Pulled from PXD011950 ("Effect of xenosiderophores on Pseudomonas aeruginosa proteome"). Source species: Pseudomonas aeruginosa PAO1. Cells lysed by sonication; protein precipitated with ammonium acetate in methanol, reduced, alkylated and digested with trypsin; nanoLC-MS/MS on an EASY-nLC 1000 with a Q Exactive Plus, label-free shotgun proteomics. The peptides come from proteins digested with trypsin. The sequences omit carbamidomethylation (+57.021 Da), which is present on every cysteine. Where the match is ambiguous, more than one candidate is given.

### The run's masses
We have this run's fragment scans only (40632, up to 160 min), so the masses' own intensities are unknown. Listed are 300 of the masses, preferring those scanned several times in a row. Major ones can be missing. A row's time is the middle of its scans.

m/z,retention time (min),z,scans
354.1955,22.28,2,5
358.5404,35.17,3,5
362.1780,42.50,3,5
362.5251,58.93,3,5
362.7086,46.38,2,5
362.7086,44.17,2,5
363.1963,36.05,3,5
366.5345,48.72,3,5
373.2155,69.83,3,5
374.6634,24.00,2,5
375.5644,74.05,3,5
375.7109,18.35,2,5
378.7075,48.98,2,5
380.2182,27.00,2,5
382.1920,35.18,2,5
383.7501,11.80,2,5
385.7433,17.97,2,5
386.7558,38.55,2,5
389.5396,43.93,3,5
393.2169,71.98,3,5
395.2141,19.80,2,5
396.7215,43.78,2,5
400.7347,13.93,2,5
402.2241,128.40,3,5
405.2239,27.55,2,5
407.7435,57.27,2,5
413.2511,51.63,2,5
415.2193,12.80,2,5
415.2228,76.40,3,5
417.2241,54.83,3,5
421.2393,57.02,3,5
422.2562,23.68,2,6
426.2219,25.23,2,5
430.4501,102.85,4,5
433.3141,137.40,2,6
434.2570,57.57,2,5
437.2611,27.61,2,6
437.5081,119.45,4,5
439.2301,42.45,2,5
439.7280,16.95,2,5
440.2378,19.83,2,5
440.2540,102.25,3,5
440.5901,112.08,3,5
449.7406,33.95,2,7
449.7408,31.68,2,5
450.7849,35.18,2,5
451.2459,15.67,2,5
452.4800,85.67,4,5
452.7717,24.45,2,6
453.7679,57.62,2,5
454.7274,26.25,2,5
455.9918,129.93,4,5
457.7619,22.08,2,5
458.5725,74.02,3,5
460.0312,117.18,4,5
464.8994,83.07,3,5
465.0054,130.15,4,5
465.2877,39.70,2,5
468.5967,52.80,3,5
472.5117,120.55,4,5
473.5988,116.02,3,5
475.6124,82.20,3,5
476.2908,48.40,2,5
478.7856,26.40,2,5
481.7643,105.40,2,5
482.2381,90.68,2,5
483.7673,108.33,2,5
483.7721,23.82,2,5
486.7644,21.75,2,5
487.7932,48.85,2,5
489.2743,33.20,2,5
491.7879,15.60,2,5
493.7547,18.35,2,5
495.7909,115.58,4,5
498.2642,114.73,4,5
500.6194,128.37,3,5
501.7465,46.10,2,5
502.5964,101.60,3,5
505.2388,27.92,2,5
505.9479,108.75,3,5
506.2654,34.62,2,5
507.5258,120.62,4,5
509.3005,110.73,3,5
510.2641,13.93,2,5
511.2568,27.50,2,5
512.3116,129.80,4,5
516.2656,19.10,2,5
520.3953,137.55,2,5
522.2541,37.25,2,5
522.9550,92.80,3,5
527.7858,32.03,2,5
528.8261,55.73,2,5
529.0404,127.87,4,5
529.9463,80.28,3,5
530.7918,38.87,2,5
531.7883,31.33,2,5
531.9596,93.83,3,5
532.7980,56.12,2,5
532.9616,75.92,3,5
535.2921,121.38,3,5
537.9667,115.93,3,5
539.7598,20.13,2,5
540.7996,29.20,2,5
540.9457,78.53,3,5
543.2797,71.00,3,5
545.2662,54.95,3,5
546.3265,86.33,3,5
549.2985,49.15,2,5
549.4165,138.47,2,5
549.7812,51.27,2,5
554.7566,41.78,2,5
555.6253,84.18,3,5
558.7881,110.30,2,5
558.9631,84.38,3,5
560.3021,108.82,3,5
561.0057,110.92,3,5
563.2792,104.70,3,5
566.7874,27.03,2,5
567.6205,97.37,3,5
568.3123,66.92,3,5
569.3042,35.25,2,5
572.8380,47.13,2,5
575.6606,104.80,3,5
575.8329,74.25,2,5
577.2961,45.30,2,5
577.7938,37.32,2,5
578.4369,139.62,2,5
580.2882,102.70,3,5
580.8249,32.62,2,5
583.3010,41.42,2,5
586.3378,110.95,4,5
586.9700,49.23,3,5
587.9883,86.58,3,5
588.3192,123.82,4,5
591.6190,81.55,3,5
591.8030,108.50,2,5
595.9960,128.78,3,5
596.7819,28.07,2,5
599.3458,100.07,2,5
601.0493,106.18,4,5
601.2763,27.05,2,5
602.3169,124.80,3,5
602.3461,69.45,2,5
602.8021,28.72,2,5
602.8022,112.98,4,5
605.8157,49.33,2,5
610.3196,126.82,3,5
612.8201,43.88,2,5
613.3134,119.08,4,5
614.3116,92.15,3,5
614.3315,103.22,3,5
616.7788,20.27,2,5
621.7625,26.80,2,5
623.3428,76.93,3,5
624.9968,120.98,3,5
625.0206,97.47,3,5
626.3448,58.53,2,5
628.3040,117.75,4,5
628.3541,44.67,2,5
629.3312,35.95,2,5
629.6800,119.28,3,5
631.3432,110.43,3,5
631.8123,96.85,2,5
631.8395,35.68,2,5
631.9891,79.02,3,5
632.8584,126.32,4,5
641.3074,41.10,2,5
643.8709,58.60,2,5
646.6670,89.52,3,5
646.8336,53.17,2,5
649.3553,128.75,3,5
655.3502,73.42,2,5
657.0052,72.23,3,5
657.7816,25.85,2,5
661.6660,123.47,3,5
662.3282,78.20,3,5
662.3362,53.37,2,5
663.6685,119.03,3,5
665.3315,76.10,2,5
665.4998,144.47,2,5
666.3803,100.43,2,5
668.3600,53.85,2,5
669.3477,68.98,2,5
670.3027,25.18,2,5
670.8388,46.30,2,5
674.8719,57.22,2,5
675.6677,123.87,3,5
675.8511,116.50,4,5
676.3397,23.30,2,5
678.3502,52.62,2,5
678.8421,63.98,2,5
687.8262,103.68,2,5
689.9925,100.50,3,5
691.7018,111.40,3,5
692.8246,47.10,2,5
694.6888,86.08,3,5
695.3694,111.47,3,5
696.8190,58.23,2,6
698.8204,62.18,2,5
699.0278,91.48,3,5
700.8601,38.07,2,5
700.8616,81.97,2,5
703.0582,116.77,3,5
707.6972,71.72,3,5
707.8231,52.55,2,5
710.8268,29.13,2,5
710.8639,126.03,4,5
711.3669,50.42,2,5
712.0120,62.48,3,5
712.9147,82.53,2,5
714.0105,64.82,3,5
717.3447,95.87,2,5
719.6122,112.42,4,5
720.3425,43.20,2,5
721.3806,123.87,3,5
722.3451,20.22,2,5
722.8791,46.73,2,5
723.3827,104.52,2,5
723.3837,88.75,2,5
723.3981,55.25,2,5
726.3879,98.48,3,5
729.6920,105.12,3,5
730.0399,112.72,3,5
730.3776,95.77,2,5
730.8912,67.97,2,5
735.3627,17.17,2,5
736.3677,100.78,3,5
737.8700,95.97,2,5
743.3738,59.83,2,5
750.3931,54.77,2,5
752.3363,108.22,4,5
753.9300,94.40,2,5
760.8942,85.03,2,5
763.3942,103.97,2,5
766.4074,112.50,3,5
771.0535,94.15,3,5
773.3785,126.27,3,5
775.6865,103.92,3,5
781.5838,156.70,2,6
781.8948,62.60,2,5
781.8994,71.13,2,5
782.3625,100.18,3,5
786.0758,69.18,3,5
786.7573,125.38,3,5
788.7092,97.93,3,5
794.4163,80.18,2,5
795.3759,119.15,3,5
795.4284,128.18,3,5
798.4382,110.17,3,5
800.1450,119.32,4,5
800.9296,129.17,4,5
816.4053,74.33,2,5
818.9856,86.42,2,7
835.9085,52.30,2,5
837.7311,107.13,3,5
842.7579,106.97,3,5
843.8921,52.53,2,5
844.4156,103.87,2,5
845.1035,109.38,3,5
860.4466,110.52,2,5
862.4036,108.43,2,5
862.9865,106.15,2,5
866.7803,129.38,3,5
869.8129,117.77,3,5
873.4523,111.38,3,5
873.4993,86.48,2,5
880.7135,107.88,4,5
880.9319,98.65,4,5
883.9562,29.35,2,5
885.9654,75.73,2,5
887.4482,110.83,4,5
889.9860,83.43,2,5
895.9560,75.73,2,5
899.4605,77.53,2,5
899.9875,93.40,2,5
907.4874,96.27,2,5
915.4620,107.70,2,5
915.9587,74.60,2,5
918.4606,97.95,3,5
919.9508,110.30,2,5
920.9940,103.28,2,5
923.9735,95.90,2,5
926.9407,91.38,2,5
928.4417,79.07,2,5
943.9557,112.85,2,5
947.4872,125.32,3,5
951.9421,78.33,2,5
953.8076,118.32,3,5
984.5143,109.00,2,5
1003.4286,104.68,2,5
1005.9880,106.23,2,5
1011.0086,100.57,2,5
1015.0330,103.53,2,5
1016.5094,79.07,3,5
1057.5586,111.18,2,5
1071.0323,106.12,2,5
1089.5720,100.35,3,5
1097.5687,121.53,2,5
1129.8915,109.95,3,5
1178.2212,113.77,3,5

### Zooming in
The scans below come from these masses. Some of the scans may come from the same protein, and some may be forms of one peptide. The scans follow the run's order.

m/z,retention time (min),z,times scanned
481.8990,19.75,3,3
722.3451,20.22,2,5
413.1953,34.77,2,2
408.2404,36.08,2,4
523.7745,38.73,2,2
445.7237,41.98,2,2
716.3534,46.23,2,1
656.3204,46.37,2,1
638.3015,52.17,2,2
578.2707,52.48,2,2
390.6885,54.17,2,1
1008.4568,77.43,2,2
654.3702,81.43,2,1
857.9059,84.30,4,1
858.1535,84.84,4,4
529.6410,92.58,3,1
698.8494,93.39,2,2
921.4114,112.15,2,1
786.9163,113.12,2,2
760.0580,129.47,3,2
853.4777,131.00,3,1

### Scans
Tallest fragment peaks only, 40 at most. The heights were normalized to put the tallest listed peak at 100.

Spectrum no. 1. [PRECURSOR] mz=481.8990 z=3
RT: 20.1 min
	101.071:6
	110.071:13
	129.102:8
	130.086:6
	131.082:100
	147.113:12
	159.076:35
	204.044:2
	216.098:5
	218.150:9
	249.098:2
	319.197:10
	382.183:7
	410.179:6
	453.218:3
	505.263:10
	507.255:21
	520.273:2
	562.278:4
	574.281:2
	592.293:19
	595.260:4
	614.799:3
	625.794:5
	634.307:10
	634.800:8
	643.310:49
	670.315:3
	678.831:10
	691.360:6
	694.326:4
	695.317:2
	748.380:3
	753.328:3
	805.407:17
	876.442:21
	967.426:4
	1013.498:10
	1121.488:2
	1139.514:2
Proposed peptide: SAGSQHANVSGETAK (99%)
Fragment annotation:
131.082 a2
643.310 y13^2
159.076 b2
507.255 y10^2
876.442 y9
592.293 y6
805.407 y8
110.071 Imm-H
147.113 y1
1013.498 y10
634.307 y13-H2O^2
319.197 y3
678.831 y14^2
505.263 y5
218.150 y2
634.800 y13-NH3^2
129.102 y1-H2O
101.071 Imm-Q
691.360 y7
130.086 y1-NH3
410.179 GSQH internal
216.098 b3
562.278 y11-H2O^2
753.328 b8
614.799 y12^2
670.315 y14-NH3^2
574.281 y6-H2O

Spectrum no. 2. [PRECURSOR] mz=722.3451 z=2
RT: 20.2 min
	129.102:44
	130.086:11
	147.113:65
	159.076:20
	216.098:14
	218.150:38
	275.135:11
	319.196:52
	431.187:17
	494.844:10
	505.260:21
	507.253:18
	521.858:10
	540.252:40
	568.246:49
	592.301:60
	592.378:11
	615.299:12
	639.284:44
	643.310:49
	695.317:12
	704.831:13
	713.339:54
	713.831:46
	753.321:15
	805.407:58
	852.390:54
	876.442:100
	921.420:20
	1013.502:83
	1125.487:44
Same neutral mass as scan 1, at another charge and at about the same time. Recurring here: scan 1's y2, y3, y5, y8, y9, y10, y10^2 and y13^2.
Proposed peptide: SAGSQHANVSGETAK (99%)
Fragment annotation:
876.442 y9
1013.502 y10
147.113 y1
805.407 y8
713.339 parent-H2O^2
852.390 b9
319.196 y3
568.246 b6
643.310 y13^2
713.831 parent-NH3^2
639.284 b7
129.102 y1-H2O
1125.487 b12
540.252 a6
218.150 y2
505.260 y5
159.076 b2
921.420 b10-H2O
507.253 y10^2
431.187 b5
753.321 b8
216.098 b3
130.086 y1-NH3

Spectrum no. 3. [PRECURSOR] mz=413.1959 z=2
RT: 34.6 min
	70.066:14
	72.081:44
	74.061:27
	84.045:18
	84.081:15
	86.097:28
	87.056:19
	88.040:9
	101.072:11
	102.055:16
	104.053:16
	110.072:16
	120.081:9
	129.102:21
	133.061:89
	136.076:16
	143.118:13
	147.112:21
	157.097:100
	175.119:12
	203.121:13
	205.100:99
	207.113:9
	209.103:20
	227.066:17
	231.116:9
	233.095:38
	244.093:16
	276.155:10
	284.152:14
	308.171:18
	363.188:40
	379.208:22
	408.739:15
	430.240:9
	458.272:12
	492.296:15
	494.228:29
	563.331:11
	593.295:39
Proposed peptide: TMVMSEK (99%)
Fragment annotation:
205.100 a2
72.081 Imm-V
363.188 y3
593.295 y5
233.095 b2
494.228 y4
74.061 a1
147.112 y1
129.102 y1-H2O
84.045 Imm-E-H2O
102.055 Imm-E
104.053 Imm-M
84.081 Imm-K-NH3
276.155 y2
Likely co-fragmented peptide: AHVALAEN [z=2] - y1 133.061, b2 209.103, b3 308.171, b4 379.208, b5 492.296, b6 563.331

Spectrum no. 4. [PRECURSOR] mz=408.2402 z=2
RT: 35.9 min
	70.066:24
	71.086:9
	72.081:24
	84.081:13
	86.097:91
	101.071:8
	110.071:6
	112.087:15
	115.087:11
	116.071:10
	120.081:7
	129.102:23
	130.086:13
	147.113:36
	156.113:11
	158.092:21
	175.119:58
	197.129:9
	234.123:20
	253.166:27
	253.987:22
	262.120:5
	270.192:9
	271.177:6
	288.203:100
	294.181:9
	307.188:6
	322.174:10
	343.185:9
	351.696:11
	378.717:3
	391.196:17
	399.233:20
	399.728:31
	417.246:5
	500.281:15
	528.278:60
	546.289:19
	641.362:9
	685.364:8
Proposed peptide: no peptide assigned

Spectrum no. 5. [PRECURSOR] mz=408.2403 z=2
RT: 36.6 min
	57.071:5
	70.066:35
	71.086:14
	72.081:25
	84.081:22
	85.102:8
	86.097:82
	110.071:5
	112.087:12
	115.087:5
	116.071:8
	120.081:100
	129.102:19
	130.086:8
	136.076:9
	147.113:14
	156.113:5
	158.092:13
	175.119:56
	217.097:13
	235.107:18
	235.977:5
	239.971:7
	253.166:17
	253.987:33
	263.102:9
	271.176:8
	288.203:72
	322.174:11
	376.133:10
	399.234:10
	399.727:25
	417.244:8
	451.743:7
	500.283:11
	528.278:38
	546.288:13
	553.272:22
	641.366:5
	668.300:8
Proposed peptide: unassigned

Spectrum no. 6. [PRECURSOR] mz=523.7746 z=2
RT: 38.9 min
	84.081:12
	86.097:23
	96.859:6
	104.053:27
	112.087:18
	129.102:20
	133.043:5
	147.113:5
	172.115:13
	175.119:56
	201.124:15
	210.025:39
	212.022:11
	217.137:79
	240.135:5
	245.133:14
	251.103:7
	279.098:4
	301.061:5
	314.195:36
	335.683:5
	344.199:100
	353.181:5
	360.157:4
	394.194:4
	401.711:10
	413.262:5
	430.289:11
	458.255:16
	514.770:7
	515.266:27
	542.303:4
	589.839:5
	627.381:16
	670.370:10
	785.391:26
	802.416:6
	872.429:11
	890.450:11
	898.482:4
Proposed peptide: MIDQEVRR (98%)
Fragment annotation:
344.199 y5^2
217.137 a2
175.119 y1
314.195 y2-NH3
104.053 Imm-M
515.266 parent-NH3^2
785.391 y6-NH3
86.097 Imm-L/I
112.087 Imm-R-NH3
458.255 y7^2
245.133 b2
430.289 y3
872.429 b7
401.711 y6^2
670.370 y5-NH3
514.770 parent-H2O^2
802.416 y6
413.262 y3-NH3
335.683 y5-NH3^2
542.303 y4-NH3
360.157 b3
898.482 y7-NH3

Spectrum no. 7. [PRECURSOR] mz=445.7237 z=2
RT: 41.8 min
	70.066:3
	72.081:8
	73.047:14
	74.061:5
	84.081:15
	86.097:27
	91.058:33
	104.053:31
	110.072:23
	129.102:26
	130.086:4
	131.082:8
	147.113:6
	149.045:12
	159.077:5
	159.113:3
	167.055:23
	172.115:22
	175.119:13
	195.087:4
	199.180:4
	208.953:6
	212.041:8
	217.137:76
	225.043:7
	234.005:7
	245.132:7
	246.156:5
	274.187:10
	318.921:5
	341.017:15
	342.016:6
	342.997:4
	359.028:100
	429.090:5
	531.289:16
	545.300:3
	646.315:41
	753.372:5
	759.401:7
Relative to scan 6, this peptide measures about 156.10 Da lighter. Shared peaks include that scan's b2 and y1. Moved by the same mass: that scan's y3 to 274.187 (y2 here), y6 to 646.315 (y5 here).
Proposed peptide: MIDQEVR (99%)
Fragment annotation:
217.137 a2
646.315 y5
104.053 Imm-M
86.097 Imm-L/I
531.289 y4
175.119 y1
274.187 y2
72.081 Imm-V
245.132 b2
759.401 y6

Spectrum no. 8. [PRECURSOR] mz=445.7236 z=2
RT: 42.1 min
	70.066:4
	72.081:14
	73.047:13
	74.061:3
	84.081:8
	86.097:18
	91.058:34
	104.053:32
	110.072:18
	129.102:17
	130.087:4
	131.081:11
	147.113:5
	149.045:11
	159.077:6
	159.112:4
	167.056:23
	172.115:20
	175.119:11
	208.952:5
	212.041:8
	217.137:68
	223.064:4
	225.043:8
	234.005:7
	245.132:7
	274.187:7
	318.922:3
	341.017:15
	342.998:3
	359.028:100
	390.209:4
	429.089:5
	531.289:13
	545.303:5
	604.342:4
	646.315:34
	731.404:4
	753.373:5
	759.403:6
The same precursor as scan 7 and at about the same time. Recurring here: that scan's b2, y1, y2, y4, y5 and y6.
Proposed peptide: MIDQEVR (99%)
Fragment annotation:
217.137 a2
646.315 y5
104.053 Imm-M
86.097 Imm-L/I
72.081 Imm-V
531.289 y4
175.119 y1
245.132 b2
274.187 y2
759.403 y6

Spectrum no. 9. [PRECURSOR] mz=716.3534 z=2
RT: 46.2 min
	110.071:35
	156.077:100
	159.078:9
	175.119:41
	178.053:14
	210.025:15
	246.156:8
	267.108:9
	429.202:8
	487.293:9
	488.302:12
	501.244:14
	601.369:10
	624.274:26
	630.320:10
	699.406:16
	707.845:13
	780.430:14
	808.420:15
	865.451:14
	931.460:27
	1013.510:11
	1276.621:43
Proposed peptide: RENTPPIGGPAGEH (90%)
Fragment annotation:
156.077 y1
1276.621 b13
110.071 Imm-H
931.460 y10
624.274 y7
808.420 b7
501.244 b4
865.451 b8
780.430 a7
707.845 parent-NH3^2
267.108 y2-H2O

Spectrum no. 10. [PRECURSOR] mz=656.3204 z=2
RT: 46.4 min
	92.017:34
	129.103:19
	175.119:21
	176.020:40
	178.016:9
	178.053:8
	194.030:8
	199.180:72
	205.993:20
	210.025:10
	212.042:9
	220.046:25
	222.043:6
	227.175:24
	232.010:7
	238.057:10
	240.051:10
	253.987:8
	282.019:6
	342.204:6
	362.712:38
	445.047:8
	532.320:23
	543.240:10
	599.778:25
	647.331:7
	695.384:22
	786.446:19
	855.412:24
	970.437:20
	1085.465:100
Proposed peptide: IIDDCYGTAKR (99%)
Fragment annotation:
1085.465 y9
199.180 a2
599.778 y10^2
855.412 y7
227.175 b2
532.320 y5
695.384 y6
175.119 y1
970.437 y8
543.240 y9^2
342.204 b3

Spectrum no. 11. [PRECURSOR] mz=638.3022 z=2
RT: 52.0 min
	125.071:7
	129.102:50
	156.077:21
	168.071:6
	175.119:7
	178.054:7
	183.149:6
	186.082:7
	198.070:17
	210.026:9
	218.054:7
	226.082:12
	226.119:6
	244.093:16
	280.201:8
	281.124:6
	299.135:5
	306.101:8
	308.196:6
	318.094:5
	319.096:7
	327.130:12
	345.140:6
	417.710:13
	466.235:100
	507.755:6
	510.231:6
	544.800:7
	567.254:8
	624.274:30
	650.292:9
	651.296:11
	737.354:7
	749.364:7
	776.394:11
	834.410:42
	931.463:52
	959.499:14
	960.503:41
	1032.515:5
Relative to scan 9, the neutral mass is about 156.10 Da lighter. Recurring here: scan 9's y1, y7 and y10. Moved by the same mass: scan 9's b4 to 345.140 (b3 here).
Proposed peptide: ENTPPIGGPAGEH (99%)
Fragment annotation:
466.235 y10^2
931.463 y10
834.410 y9
624.274 y7
156.077 y1
244.093 b2
417.710 y9^2
226.082 b2-H2O
327.130 b3-H2O
567.254 y6
737.354 y8
510.231 y5
308.196 PPI internal
507.755 y11-H2O^2
345.140 b3
226.119 GPA internal
1032.515 y11

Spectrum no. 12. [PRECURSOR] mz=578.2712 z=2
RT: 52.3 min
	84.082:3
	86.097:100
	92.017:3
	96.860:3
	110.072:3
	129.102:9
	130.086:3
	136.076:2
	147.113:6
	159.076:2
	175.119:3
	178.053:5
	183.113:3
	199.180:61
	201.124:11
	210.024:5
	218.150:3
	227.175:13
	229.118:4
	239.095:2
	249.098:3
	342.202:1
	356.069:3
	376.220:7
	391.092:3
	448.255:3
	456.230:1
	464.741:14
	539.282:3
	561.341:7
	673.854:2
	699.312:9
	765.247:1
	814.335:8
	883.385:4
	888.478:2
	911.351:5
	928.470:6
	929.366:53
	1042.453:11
Against scan 10, this peptide measures about 156.10 Da lighter. The peaks in common include that scan's b2 and b3. Moved by the same mass: scan 10's y5 to 376.220 (y4 here), y6 to 539.282 (y5 here), y7 to 699.312 (y6 here), y8 to 814.335 (y7 here), y9 to 929.366 (y8 here).
Proposed peptide: IIDDCYGTAK (99%)
Fragment annotation:
86.097 Imm-L/I
199.180 a2
929.366 y8
227.175 b2
201.124 y2-NH3
1042.453 y9
699.312 y6
129.102 y1-H2O
814.335 y7
376.220 y4
147.113 y1
911.351 y8-H2O
229.118 ID internal
539.282 y5
391.092 DDC internal
218.150 y2
84.082 Imm-K-NH3
130.086 y1-NH3
136.076 Imm-Y
159.076 GT internal
342.202 b3

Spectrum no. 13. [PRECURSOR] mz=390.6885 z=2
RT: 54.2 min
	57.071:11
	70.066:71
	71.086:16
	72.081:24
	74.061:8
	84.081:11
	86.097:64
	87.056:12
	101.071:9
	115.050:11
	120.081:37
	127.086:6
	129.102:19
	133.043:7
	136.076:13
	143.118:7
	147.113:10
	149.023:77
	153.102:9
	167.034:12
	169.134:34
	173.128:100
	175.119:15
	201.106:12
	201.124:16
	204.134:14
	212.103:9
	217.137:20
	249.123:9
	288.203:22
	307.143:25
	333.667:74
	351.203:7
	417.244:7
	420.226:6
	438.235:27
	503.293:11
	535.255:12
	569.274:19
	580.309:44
Proposed peptide: GGPMSFGK (99%)
Fragment annotation:
333.667 y6^2
70.066 Imm-P
120.081 Imm-F
438.235 y4
129.102 y1-H2O
569.274 y5
204.134 y2
87.056 a2
84.081 Imm-K-NH3
115.050 b2
147.113 y1
212.103 b3
351.203 y3
420.226 y4-H2O

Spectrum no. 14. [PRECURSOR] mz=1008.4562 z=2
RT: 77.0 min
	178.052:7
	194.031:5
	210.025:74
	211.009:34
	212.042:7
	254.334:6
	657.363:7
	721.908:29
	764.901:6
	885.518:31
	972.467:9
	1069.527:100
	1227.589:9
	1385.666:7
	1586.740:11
Proposed peptide: DWQGGSGTGTPPANLEESGR (90%)
Fragment annotation:
1069.527 y10
1586.740 y17
972.467 y9
1227.589 y12
1385.666 y14

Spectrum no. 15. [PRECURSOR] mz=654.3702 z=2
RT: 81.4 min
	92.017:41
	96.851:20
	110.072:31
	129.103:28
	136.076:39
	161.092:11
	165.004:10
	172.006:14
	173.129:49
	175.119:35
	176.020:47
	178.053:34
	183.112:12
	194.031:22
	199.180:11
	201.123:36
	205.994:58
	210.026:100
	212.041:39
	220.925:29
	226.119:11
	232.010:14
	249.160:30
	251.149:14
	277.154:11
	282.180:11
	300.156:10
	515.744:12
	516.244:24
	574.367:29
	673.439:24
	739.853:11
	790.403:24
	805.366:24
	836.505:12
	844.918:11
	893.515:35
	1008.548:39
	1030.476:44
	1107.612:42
Proposed peptide: VTVDGYVITGKR (99%)
Fragment annotation:
173.129 a2
1107.612 y10
1008.548 y9
136.076 Imm-Y
201.123 b2
893.515 y8
175.119 y1
574.367 y5
673.439 y6
836.505 y7
183.112 b2-H2O
282.180 b3-H2O

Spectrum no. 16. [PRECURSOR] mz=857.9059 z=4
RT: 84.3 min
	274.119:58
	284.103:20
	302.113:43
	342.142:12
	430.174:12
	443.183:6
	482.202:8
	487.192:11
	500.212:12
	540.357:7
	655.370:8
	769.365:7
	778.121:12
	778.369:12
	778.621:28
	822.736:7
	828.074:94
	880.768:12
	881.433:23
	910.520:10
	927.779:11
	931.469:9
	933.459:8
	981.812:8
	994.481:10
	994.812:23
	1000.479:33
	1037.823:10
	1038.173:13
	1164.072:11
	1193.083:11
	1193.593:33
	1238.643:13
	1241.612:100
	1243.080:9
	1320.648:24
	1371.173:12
Proposed peptide: DWQGGSGTGTPPANLEESGRRENTPPIGGPAGEH (90%)
Fragment annotation:
1241.612 y24^2
828.074 y24^3
274.119 a2
302.113 b2
1000.479 y31^3
1320.648 y26^2
284.103 b2-H2O
880.768 y26^3
342.142 y3
430.174 b3
1371.173 y27^2
1193.083 y23^2
487.192 b4
931.469 y10
933.459 y28^3

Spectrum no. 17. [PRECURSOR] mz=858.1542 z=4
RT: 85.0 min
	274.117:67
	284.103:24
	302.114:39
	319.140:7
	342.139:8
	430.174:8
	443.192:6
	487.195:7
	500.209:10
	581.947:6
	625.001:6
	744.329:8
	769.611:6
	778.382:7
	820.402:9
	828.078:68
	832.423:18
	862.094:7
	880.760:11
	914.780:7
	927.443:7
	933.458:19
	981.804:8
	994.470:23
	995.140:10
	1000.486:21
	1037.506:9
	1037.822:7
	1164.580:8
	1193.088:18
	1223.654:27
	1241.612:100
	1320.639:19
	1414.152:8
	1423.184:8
Proposed peptide: DWQGGSGTGTPPANLEESGRRENTPPIGGPAGEH at M+1 (60%)
Fragment annotation:
1241.612 y24^2
828.078 y24^3
274.117 a2
302.114 b2
284.103 b2-H2O
1000.486 y31^3
1320.639 y26^2
933.458 y28^3
1193.088 y23^2
880.760 y26^3
1423.184 b28-NH3^2
430.174 b3
342.139 y3
487.195 b4

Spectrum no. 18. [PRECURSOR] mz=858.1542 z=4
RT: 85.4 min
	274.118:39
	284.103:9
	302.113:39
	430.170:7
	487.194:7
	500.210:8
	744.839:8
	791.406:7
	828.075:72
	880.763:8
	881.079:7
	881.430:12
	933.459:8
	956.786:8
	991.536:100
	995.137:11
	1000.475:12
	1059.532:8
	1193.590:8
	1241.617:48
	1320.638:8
Proposed peptide: DWQGGSGTGTPPANLEESGRRENTPPIGGPAGEH at M+1 (60%)
Fragment annotation:
828.075 y24^3
1241.617 y24^2
302.113 b2
274.118 a2
1000.475 y31^3
284.103 b2-H2O
1320.638 y26^2
880.763 y26^3
933.459 y28^3
487.194 b4
430.170 b3

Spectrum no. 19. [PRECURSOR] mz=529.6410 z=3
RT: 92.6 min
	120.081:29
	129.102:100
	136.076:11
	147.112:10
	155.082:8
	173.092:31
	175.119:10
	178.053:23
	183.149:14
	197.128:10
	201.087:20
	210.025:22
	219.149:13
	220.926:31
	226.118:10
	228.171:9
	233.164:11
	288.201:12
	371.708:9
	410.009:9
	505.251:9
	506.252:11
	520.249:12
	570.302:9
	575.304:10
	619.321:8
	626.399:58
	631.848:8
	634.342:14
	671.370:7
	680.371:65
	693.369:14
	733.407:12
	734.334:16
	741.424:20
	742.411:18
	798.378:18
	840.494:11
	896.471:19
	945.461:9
Proposed peptide: KVPLGDHVDPAVIAR (99%)
Fragment annotation:
680.371 y13^2
626.399 y6
741.424 y7
520.249 PLGDH internal
840.494 y8
175.119 y1
575.304 y11^2
228.171 b2
619.321 PLGDHV internal
631.848 y12^2

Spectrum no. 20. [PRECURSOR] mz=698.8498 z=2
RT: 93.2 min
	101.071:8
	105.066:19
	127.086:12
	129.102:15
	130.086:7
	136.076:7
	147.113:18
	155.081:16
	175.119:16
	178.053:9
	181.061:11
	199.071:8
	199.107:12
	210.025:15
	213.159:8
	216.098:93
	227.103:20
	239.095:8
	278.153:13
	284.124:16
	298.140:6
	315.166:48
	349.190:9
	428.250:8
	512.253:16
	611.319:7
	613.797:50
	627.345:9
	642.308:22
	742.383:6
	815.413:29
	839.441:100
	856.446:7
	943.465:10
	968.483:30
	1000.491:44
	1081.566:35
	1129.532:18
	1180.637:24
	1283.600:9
Proposed peptide: IGPEGQGFVYAMK (99%)
Fragment annotation:
613.797 y11^2
1000.491 y9
815.413 y7
642.308 y12^2
147.113 y1
1129.532 y10
512.253 y4
284.124 GPE internal
129.102 y1-H2O
278.153 y2
943.465 y8
349.190 y3
1283.600 y12
101.071 Imm-Q
130.086 y1-NH3
611.319 y5
136.076 Imm-Y
Likely co-fragmented peptide: SQVLEPGYAYLR [z=2] - y1 175.119, b2 216.098, b3 315.166, b4 428.250, y6 742.383, y7 839.441, y8 968.483, y9 1081.566, y10 1180.637

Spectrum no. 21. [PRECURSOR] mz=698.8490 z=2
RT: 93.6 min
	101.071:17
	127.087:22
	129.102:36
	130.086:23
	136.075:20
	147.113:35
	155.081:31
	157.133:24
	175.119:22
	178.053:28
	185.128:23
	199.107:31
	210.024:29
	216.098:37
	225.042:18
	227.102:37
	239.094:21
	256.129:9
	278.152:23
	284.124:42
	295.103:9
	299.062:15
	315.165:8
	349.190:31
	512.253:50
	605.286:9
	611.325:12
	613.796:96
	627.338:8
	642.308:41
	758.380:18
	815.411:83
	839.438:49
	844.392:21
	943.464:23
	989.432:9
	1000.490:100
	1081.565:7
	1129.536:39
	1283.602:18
The same precursor as scan 20 and at about the same time. The peaks in common include that scan's y5, y7, y8, y9, y10, y11^2, y12 and y12^2.
Proposed peptide: IGPEGQGFVYAMK (99%)
Fragment annotation:
1000.490 y9
613.796 y11^2
815.411 y7
512.253 y4
284.124 GPE internal
642.308 y12^2
1129.536 y10
227.102 PE internal
129.102 y1-H2O
147.113 y1
199.107 PE-CO internal
155.081 GP internal
349.190 y3
278.152 y2
943.464 y8
130.086 y1-NH3
127.087 GP-CO internal
136.075 Imm-Y
758.380 y6
1283.602 y12
101.071 Imm-Q
611.325 y5
605.286 y11-NH3^2

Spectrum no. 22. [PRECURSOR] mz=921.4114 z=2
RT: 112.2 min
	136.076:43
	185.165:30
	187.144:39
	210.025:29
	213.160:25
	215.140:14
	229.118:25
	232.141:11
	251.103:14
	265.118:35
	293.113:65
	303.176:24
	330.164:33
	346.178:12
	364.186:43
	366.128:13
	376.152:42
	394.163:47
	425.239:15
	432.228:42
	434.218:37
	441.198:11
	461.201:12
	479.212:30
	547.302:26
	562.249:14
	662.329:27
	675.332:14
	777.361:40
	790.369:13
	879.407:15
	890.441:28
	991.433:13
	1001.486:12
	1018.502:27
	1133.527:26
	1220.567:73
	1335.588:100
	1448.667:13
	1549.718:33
Proposed peptide: YETIDSDQIDDIMAGR (99%)
Fragment annotation:
1335.588 y12
1220.567 y11
293.113 b2
394.163 b3
136.076 Imm-Y
376.152 b3-H2O
777.361 y7
187.144 TI-CO internal
434.218 y4
265.118 a2
1549.718 y14
330.164 TID internal
890.441 y8
662.329 y6
1018.502 y9
547.302 y5
1133.527 y10
229.118 ID internal
303.176 y3
215.140 TI internal
1448.667 y13
232.141 y2

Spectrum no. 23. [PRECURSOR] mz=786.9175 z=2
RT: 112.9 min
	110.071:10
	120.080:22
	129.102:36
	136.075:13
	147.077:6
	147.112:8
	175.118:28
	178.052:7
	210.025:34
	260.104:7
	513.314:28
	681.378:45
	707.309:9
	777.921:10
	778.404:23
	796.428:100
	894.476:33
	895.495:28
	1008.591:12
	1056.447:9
Proposed peptide: GISCFLVPADAPGIR (90%)
Fragment annotation:
796.428 y8
513.314 y5
895.495 y9
175.118 y1
778.404 parent-NH3^2
120.080 Imm-F

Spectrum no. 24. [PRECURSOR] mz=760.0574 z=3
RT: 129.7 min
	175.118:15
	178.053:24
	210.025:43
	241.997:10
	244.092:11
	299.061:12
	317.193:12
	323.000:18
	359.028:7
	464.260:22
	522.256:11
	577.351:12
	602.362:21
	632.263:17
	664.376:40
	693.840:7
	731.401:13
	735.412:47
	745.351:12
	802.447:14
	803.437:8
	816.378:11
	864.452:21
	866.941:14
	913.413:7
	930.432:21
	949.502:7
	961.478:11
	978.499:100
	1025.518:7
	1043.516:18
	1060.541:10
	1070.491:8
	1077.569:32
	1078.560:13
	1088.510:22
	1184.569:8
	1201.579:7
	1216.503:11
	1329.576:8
Proposed peptide: GTPGFSGADLANLVNEASLFAAR (99%)
Fragment annotation:
978.499 y9
735.412 y7
664.376 y6
1077.569 y10
464.260 y4
1088.510 b12
864.452 y8
175.118 y1
577.351 y5
317.193 y3
244.092 NE internal
961.478 y9-NH3
1060.541 y21^2
1070.491 b12-H2O
1184.569 b13-NH3
1201.579 b13

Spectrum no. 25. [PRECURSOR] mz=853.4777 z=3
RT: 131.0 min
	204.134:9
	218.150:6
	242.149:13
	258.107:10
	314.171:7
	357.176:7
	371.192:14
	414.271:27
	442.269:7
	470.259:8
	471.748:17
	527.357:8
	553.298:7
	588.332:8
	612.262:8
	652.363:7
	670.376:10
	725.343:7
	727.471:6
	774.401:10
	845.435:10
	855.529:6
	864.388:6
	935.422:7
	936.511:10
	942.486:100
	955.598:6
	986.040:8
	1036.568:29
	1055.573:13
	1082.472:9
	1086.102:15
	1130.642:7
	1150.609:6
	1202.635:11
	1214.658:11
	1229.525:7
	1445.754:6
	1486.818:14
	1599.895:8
Proposed peptide: unknown

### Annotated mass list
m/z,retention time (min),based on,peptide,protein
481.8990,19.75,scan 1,SAGSQHANVSGETAK,ftsH
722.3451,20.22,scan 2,SAGSQHANVSGETAK,ftsH
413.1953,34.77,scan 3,TMVMSEK,ftsH
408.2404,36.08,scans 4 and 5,unknown,-
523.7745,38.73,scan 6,MIDQEVRR,ftsH
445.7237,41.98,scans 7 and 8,MIDQEVR,ftsH
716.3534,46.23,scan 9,RENTPPIGGPAGEH,ftsH
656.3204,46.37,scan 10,IIDDCYGTAKR,ftsH
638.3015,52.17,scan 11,ENTPPIGGPAGEH,ftsH
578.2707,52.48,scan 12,IIDDCYGTAK,ftsH
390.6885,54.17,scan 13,GGPMSFGK,ftsH
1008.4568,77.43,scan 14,DWQGGSGTGTPPANLEESGR,ftsH
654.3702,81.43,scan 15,VTVDGYVITGKR,ftsH
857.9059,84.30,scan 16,DWQGGSGTGTPPANLEESGRRENTPPIGGPAGEH,ftsH
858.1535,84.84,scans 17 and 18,DWQGGSGTGTPPANLEESGRRENTPPIGGPAGEH at M+1 (uncertain),"ftsH, if the peptide is right"
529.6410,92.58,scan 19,KVPLGDHVDPAVIAR,ftsH
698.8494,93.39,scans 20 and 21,IGPEGQGFVYAMK,Cyclohexane-1-carbonyl-CoA dehydrogenase (Q9I5I3)
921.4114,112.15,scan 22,YETIDSDQIDDIMAGR,ftsH
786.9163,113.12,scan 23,GISCFLVPADAPGIR,Cyclohexane-1-carbonyl-CoA dehydrogenase (Q9I5I3)
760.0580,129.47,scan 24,GTPGFSGADLANLVNEASLFAAR,ftsH
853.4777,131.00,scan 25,unknown,-

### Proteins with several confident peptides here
- Scans 1, 2, 3, 6, 7, 8, 9, 10, 11, 12, 13, 14, 15, 16, 19, 22 and 24: 15 peptides of ATP-dependent zinc metalloprotease FtsH (ftsH, Q9HV48). These scans cover residues 48-59, 131-138, 339-376, 402-408, 532-565, 584-599 and 606-639 of its 639 residues. Scans 17 and 18 may belong here too.
- Scans 20, 21 and 23: 2 peptides of Cyclohexane-1-carbonyl-CoA dehydrogenase (PA0746, Q9I5I3). These scans cover residues 178-192 and 223-235 of its 387 residues.